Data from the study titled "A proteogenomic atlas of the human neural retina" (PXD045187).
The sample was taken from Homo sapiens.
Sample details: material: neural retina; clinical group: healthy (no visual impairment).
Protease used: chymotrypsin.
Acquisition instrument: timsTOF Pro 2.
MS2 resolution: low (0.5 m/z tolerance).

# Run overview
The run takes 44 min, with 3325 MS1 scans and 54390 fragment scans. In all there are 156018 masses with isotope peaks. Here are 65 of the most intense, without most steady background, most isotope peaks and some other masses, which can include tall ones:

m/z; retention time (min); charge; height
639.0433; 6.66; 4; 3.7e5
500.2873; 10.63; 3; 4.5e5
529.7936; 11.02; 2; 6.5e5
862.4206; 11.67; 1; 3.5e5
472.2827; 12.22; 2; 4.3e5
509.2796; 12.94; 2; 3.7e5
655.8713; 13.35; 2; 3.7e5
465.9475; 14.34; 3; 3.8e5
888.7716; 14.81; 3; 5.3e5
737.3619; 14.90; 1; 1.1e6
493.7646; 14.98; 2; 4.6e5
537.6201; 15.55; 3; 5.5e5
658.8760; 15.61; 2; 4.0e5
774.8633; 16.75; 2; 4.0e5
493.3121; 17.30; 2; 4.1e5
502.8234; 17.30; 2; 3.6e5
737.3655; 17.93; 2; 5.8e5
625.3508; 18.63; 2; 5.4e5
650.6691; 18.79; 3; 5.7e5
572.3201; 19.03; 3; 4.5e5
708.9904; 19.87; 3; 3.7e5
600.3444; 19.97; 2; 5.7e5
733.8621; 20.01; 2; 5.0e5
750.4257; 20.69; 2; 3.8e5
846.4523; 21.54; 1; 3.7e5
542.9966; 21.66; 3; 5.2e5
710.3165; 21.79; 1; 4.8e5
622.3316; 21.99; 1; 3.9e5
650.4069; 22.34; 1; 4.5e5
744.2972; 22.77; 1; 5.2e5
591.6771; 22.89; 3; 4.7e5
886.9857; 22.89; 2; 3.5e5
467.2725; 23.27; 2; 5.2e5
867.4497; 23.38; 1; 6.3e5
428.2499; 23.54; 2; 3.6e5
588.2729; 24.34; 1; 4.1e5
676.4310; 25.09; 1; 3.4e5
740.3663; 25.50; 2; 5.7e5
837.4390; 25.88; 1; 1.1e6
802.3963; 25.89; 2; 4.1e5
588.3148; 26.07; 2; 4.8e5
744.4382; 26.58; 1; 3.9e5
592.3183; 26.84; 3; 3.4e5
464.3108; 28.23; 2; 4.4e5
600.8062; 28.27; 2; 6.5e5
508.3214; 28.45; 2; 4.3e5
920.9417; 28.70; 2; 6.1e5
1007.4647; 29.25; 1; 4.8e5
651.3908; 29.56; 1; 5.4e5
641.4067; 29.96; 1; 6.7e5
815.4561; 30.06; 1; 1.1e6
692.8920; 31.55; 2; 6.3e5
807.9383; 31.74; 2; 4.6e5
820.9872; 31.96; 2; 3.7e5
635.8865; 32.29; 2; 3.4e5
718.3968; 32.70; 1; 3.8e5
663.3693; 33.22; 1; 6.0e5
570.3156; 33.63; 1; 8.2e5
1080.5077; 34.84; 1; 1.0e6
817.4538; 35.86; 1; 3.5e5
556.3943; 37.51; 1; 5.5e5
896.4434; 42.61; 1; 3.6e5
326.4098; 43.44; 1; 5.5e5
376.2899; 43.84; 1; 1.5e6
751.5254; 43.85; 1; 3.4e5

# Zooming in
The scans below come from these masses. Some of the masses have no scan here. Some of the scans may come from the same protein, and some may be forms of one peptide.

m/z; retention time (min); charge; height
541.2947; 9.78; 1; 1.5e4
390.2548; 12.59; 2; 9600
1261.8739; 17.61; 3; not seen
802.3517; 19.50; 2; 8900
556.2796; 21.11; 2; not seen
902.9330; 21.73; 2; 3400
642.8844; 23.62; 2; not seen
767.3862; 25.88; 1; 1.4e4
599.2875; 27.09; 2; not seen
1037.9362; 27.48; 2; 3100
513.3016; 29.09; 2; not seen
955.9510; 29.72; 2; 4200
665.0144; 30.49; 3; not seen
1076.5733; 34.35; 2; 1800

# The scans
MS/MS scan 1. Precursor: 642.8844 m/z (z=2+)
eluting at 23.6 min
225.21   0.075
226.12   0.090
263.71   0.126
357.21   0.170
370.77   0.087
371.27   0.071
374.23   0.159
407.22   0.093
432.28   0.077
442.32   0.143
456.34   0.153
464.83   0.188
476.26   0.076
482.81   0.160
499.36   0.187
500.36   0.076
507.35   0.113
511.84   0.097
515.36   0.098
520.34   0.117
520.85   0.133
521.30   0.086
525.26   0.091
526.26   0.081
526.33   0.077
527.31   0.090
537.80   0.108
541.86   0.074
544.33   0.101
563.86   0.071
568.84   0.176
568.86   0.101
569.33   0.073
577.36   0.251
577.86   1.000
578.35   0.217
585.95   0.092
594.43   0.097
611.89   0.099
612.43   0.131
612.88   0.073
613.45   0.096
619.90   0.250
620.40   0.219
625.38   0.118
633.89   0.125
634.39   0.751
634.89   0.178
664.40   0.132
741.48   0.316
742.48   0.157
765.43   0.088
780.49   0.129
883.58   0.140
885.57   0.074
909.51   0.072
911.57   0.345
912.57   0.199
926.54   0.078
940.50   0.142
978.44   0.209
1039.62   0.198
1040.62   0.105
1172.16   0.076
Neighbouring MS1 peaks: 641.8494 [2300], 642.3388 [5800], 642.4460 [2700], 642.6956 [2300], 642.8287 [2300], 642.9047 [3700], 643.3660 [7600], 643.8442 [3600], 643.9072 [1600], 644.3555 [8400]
Plausible peptides: {"RLTKIEGLQNL": "99%"}
Ions assigned:
357.21 y3-NH3
371.27 b3
374.23 y3
499.36 b4
500.36 b4 iso1
527.31 y5-NH3
544.33 y5
594.43 b5-H2O
612.43 b5
633.89 prec-H2O 2+
741.48 b6
742.48 b6 iso1
780.49 b7-H2O
883.58 a8
911.57 b8
912.57 b8 iso1
1039.62 b9
1040.62 b9 iso1

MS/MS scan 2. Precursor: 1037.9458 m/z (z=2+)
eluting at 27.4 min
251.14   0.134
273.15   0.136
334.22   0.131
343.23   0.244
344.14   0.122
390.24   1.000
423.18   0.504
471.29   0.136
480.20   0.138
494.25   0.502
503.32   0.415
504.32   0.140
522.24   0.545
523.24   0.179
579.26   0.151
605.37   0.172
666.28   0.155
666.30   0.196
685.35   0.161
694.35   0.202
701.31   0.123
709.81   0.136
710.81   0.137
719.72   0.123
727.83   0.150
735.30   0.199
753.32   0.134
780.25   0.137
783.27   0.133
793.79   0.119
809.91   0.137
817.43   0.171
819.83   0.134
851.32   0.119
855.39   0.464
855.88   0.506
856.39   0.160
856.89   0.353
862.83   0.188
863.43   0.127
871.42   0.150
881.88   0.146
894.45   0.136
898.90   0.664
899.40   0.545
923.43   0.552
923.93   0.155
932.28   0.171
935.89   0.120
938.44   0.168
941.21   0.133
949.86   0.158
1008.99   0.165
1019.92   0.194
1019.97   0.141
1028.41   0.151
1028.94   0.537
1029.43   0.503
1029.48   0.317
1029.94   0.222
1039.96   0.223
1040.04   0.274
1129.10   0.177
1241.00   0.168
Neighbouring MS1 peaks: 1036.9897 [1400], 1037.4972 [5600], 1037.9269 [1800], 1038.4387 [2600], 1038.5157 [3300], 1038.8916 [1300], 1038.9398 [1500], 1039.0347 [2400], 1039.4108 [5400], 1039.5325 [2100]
Plausible peptides: {"DYSGVGSSDGNSEESTLGKW": "99%"}
Ions assigned:
251.14 a2
390.24 y3
423.18 b4
494.25 a5
503.32 y4
522.24 b5
523.24 b5 iso1
579.26 b6
666.30 b7
735.30 b8-H2O
753.32 b8
855.88 y17 2+
898.90 y18 2+
1028.94 prec-H2O 2+

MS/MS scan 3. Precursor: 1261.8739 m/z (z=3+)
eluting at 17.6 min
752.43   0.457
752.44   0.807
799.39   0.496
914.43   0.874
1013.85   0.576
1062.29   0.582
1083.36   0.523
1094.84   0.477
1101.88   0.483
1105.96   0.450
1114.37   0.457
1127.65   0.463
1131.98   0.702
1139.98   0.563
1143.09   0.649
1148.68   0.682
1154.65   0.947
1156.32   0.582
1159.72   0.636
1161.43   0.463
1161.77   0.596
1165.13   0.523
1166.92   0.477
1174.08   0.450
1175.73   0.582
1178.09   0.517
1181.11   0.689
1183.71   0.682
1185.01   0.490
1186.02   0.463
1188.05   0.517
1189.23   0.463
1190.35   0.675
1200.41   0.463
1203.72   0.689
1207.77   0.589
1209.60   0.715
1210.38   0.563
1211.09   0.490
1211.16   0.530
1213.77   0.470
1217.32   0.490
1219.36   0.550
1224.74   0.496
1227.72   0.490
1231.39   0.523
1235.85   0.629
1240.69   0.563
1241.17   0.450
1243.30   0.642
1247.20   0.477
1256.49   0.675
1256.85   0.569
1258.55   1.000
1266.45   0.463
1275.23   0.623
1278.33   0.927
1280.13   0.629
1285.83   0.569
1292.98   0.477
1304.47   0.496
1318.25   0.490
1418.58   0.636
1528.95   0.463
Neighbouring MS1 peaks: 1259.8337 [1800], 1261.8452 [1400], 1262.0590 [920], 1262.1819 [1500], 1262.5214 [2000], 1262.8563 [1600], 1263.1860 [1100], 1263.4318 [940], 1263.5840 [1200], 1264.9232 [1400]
Plausible peptides: none found

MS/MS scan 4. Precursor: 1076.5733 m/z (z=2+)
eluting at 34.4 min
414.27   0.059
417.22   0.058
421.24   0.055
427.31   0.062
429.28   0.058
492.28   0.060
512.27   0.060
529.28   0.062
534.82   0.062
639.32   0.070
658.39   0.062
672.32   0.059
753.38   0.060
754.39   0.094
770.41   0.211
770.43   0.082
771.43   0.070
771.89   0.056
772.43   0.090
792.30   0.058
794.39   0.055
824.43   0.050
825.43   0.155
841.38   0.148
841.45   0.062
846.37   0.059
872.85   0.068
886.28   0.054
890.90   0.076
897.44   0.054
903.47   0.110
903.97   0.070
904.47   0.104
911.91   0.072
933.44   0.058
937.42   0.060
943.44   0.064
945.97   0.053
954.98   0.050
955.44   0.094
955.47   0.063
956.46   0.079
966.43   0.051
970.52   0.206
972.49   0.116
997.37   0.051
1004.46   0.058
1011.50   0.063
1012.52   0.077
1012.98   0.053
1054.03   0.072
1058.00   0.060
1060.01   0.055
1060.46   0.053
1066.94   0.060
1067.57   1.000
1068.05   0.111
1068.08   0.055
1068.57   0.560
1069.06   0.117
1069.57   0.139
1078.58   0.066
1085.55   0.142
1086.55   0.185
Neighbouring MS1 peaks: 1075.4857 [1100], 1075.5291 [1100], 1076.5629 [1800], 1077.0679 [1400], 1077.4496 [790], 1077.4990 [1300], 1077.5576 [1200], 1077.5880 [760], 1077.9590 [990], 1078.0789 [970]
Plausible peptides: {"QLTADQIAMLPPEQRQSIL": "99%"}
Ions assigned:
414.27 b4
512.27 b5-NH3
529.28 b5
639.32 b6-H2O
753.38 b7-NH3
770.41 b7
824.43 b8-NH3
841.38 b8
955.44 b9-NH3
970.52 y8
972.49 b9
1085.55 b10

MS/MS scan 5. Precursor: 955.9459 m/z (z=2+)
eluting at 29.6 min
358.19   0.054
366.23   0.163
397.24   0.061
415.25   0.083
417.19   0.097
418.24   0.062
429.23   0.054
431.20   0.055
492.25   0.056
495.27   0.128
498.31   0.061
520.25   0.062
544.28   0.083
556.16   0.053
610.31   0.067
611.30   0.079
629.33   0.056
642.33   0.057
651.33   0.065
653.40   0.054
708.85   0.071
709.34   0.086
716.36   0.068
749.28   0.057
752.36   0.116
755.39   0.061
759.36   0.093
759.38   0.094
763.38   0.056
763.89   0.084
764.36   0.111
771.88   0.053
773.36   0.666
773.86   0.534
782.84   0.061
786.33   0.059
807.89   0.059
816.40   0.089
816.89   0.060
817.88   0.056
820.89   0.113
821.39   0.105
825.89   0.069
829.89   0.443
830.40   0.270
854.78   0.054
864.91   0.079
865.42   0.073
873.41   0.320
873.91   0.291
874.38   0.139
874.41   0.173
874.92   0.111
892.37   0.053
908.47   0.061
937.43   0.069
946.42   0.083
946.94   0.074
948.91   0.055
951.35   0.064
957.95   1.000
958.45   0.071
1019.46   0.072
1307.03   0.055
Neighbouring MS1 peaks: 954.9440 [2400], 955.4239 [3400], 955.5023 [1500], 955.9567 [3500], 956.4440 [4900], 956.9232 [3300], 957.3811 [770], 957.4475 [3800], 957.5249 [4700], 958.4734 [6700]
Plausible peptides: {"EITAEDSQEKVADEISF": "99%"}
Ions assigned:
366.23 y3
397.24 b4-H2O
415.25 b4
495.27 y4
544.28 b5
610.31 y5
763.38 y7-NH3
773.36 b14 2+
829.89 b15 2+
873.41 b16 2+
874.41 b8
908.47 y8
946.94 prec-H2O 2+
1019.46 y9-H2O

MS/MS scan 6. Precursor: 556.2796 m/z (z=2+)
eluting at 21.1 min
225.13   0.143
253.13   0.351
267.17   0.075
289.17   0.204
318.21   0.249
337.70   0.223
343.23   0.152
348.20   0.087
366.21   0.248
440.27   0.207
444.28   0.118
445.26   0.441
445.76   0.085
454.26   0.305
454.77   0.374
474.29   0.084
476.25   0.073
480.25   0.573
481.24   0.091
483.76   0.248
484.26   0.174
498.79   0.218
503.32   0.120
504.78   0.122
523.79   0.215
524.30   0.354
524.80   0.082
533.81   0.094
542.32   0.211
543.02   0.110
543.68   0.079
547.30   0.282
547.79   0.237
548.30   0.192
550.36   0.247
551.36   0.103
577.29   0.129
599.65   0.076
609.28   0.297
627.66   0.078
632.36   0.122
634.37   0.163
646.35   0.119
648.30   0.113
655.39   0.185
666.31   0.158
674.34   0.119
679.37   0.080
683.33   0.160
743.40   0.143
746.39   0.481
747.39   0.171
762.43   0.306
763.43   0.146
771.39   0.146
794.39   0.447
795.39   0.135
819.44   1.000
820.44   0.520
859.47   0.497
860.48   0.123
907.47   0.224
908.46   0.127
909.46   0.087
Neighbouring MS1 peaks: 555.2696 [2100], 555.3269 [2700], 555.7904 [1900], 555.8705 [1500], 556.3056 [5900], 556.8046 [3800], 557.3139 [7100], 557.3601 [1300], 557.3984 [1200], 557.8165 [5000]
Plausible peptides: {"DHINEGKLW": "99%"}
Ions assigned:
225.13 a2
253.13 b2
318.21 y2
348.20 b3-H2O
366.21 b3
454.26 b8 2+
480.25 b4
481.24 b4 iso1
498.79 y8 2+
503.32 y4
547.30 prec-H2O 2+
609.28 b5
632.36 y5
648.30 b6-H2O
666.31 b6
746.39 y6
747.39 y6 iso1
794.39 b7
795.39 b7 iso1
859.47 y7
860.48 y7 iso1
907.47 b8
908.46 b8 iso1

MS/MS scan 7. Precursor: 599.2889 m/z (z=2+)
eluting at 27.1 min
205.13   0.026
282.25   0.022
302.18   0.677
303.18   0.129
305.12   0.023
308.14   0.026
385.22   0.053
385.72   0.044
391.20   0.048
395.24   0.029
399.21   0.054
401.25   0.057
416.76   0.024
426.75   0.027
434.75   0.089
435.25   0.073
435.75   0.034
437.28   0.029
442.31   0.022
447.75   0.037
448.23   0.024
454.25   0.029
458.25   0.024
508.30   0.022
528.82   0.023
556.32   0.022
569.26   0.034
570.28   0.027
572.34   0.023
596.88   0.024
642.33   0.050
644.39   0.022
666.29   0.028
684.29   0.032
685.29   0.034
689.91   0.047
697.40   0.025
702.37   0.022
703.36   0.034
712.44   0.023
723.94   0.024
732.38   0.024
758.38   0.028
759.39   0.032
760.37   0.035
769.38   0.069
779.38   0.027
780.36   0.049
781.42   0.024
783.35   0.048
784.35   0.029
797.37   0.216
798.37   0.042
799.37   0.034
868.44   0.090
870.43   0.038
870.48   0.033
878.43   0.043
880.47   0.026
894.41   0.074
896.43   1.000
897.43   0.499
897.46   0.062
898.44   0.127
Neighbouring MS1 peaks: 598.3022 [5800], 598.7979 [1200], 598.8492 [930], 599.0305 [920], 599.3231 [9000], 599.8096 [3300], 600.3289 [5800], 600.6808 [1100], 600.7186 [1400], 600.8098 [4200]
Plausible peptides: {"HGMKDDIVPW": "99%"}
Ions assigned:
205.13 y1
302.18 y2
308.14 b3-H2O
401.25 y3
437.28 b4-NH3
454.25 b4
569.26 b5
666.29 b6-H2O
684.29 b6
779.38 b7-H2O
780.36 b7-NH3
781.42 b7-NH3 iso1
797.37 b7
798.37 b7 iso1
868.44 a8
878.43 b8-H2O
896.43 b8
897.43 b8 iso1

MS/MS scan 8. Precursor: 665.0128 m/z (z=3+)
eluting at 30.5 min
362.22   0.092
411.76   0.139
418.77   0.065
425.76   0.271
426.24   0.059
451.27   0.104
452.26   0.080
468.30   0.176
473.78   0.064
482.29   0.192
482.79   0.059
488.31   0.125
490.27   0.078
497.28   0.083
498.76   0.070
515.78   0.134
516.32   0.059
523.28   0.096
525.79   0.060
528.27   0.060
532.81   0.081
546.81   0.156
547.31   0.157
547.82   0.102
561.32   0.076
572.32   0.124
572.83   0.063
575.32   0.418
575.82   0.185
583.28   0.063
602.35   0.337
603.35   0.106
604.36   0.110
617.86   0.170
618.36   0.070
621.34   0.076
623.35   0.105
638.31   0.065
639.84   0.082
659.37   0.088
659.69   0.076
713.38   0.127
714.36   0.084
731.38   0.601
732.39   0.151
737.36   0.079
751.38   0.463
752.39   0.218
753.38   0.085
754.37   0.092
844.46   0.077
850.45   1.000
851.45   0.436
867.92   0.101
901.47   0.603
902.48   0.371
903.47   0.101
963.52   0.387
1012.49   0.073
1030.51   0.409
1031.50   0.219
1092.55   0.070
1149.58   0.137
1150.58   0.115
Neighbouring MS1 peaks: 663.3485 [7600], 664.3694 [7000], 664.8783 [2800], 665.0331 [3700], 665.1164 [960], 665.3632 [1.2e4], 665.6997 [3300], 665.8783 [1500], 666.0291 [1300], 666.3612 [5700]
Plausible peptides: {"LSHNGIEVIEGLENNNKL": "99%"}
Ions assigned:
425.76 b8 2+
451.27 y8 2+
452.26 b4
482.29 b9 2+
488.31 y4
515.78 y9 2+
546.81 b10 2+
572.32 y10 2+
575.32 b11 2+
602.35 y5
603.35 y5 iso1
604.36 b6-H2O
659.37 prec-H2O 3+
713.38 y6-H2O
731.38 y6
732.39 y6 iso1
751.38 b7
752.39 b7 iso1
844.46 y7
850.45 b8
851.45 b8 iso1
867.92 b16 2+
901.47 y8
902.48 y8 iso1
963.52 b9
1012.49 y9-H2O
1030.51 y9
1031.50 y9 iso1
1092.55 b10
1149.58 b11
1150.58 b11 iso1

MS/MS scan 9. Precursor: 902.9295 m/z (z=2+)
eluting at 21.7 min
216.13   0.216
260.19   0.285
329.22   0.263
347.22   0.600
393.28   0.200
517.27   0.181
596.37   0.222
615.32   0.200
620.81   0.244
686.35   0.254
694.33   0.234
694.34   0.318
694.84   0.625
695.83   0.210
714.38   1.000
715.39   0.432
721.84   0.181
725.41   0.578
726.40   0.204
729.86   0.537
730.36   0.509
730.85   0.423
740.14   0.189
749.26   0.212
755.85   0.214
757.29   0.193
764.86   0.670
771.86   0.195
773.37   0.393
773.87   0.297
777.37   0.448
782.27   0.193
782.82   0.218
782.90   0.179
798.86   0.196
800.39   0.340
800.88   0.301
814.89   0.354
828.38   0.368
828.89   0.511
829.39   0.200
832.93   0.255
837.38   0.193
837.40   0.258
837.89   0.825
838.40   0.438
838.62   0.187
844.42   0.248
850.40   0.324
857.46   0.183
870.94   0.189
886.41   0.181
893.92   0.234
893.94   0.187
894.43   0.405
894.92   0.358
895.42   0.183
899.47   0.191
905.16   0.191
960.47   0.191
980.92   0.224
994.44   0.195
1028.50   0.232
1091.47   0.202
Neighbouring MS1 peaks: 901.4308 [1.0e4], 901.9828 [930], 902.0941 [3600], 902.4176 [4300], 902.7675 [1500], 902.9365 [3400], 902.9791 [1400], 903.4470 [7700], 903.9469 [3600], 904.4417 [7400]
Plausible peptides: {"RTAGPLESSETEEASQL": "99%"}
Ions assigned:
260.19 y2
329.22 b3
347.22 y3
596.37 b6
694.34 b13 2+
725.41 b7
726.40 b7 iso1
729.86 b14 2+
773.37 b15 2+
777.37 y7
893.92 prec-H2O 2+
899.47 b9
1028.50 b10

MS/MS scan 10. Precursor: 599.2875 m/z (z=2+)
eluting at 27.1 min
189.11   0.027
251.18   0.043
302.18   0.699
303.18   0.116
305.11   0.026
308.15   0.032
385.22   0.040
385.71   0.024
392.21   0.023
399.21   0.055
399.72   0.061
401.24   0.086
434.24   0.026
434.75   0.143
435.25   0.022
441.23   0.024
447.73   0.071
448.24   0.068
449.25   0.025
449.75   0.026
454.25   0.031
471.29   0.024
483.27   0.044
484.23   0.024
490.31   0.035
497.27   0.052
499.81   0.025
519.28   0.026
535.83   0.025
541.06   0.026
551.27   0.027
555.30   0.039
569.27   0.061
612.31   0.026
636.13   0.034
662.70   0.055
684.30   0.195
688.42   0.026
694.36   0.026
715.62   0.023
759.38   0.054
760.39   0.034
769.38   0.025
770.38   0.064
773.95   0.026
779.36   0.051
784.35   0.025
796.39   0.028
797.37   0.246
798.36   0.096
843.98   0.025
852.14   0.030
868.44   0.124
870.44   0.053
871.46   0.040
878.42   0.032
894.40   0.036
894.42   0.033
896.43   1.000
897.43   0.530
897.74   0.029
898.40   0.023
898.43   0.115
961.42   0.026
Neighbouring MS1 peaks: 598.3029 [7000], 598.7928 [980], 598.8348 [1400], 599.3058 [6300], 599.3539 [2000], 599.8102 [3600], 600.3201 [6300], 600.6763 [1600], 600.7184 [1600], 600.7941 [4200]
Same precursor as scan 7 and at about the same time. Shared peaks include that scan's b4, b5, b6, b7, b8, y2 and y3.
Plausible peptides: {"HGMKDDIVPW": "99%"}
Ions assigned:
302.18 y2
308.15 b3-H2O
401.24 y3
454.25 b4
551.27 b5-H2O
569.27 b5
684.30 b6
769.38 a7
779.36 b7-H2O
797.37 b7
798.36 b7 iso1
868.44 a8
878.42 b8-H2O
896.43 b8
897.43 b8 iso1

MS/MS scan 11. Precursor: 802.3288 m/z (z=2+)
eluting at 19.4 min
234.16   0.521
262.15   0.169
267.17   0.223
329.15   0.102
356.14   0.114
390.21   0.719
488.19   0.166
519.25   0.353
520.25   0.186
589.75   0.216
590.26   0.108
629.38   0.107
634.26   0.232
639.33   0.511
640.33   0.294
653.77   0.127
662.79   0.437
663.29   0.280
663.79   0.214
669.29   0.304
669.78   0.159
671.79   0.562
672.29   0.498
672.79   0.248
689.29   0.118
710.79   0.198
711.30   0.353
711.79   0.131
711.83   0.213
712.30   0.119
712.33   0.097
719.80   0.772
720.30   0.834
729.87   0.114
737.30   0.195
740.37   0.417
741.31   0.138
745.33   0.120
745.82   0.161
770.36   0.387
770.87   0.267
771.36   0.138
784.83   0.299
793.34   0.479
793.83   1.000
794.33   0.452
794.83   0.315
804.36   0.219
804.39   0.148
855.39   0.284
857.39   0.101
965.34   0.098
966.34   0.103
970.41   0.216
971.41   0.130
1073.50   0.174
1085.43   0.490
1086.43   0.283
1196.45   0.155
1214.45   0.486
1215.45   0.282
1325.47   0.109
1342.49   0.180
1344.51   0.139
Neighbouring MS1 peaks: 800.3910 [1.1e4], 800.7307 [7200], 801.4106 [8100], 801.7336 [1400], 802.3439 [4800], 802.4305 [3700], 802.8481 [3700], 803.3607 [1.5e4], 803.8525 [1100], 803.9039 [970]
Plausible peptides: {"NFQEDDDTSRETF": "99%"}
Ions assigned:
234.16 a2
262.15 b2
267.17 y2
390.21 b3
519.25 b4
634.26 b5
639.33 y5
669.29 b11 2+
671.79 y11 2+
719.80 b12 2+
740.37 y6
741.31 y6 iso1
745.33 y12 2+
793.34 prec-H2O 2+
855.39 y7
965.34 b8
970.41 y8
971.41 y8 iso1
1085.43 y9
1086.43 y9 iso1
1196.45 y10-H2O
1214.45 y10
1215.45 y10 iso1
1342.49 y11

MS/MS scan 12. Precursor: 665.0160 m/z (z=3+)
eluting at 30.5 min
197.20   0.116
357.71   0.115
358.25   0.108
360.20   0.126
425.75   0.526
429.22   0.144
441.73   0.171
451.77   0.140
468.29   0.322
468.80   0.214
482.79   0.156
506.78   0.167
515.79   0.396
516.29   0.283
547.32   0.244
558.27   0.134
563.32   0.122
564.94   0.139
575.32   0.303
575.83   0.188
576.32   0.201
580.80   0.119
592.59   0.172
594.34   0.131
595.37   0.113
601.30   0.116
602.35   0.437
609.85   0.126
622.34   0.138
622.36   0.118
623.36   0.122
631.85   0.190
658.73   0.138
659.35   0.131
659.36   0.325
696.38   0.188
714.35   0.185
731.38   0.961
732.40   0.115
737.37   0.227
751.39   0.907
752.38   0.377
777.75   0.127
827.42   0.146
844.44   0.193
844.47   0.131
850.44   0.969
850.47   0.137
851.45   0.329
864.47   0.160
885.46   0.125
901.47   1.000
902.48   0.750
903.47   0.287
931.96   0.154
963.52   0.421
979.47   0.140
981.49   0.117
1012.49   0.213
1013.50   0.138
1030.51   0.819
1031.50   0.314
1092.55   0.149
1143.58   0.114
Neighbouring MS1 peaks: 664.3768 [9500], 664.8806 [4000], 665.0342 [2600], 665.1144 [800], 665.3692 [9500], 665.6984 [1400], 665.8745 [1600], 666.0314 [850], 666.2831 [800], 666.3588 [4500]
The same precursor as scan 8 and at about the same time. Shared peaks include that scan's b10, b11 2+, y5, y6, y7, y8, y9 and y9 2+.
Plausible peptides: {"LSHNGIEVIEGLENNNKL": "99%"}
Ions assigned:
425.75 b8 2+
515.79 y9 2+
575.32 b11 2+
594.34 a6
602.35 y5
622.34 b6
631.85 b12 2+
659.36 prec-H2O 3+
696.38 b13 2+
714.35 y6-NH3
731.38 y6
732.40 y6 iso1
751.39 b7
752.38 b7 iso1
827.42 y7-NH3
844.44 y7
850.44 b8
901.47 y8
963.52 b9
1012.49 y9-H2O
1013.50 y9-H2O iso1
1030.51 y9
1031.50 y9 iso1
1092.55 b10
1143.58 y10

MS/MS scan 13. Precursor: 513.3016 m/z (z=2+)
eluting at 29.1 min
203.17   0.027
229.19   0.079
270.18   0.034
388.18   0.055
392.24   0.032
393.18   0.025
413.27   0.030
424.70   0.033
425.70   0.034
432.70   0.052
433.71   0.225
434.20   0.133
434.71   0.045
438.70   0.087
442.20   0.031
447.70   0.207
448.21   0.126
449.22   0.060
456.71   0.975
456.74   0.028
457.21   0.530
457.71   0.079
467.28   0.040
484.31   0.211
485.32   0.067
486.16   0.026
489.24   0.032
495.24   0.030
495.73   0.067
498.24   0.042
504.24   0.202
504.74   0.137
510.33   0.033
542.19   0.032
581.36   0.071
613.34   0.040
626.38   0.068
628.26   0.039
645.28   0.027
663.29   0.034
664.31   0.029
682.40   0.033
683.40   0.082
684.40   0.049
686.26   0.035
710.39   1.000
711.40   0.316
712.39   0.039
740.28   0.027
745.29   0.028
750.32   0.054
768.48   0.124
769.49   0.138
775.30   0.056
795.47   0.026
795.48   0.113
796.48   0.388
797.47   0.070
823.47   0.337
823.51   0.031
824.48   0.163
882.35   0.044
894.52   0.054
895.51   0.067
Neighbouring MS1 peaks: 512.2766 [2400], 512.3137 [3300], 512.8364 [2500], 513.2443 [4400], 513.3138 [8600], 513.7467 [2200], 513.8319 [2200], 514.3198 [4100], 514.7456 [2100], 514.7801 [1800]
Plausible peptides: {"RIVDPEIAL": "99%"}
Ions assigned:
203.17 y2
270.18 b2
447.70 b8 2+
467.28 b4-NH3
484.31 b4
485.32 b4 iso1
504.24 prec-H2O 2+
581.36 b5
710.39 b6
711.40 b6 iso1
795.48 a7
823.47 b7
894.52 b8

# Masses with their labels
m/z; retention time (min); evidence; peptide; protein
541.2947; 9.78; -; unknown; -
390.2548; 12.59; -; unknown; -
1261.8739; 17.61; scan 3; unknown; -
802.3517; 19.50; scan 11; NFQEDDDTSRETF; PHAX
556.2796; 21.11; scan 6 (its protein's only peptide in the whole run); DHINEGKLW; UQCR10 (rests on one peptide)
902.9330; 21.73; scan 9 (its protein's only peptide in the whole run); RTAGPLESSETEEASQL; RRBP1 (rests on one peptide)
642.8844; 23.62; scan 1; RLTKIEGLQNL; PPP1R7
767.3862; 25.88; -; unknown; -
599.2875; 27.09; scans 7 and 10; HGMKDDIVPW; ABHD10
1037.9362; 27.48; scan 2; DYSGVGSSDGNSEESTLGKW; ABHD10
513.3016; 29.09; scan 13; RIVDPEIAL; CSTF2
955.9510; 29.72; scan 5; EITAEDSQEKVADEISF; PHAX
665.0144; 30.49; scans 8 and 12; LSHNGIEVIEGLENNNKL; PPP1R7
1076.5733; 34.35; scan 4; QLTADQIAMLPPEQRQSIL; CSTF2 (or a close relative)

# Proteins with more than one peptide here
- Scans 1, 8 and 12: 2 peptides of Protein phosphatase 1 regulatory subunit 7 (PPP1R7, Q15435). These scans cover residues 241-251 and 259-276 of its 360 residues.
- Scans 2, 7 and 10: 2 peptides of Palmitoyl-protein thioesterase ABHD10, mitochondrial (ABHD10, Q9NUJ1). These scans cover residues 111-130 and 245-254 of its 306 residues.
- Scans 4 and 13: 2 peptides of Cleavage stimulation factor subunit 2 (CSTF2, P33240). These scans cover residues 180-188 and 546-564 of its 577 residues. 1 of the peptides could also come from a close relative.
- Scans 5 and 11: 2 peptides of Phosphorylated adapter RNA export protein (PHAX, Q9H814). These scans cover residues 220-236 and 342-354 of its 394 residues.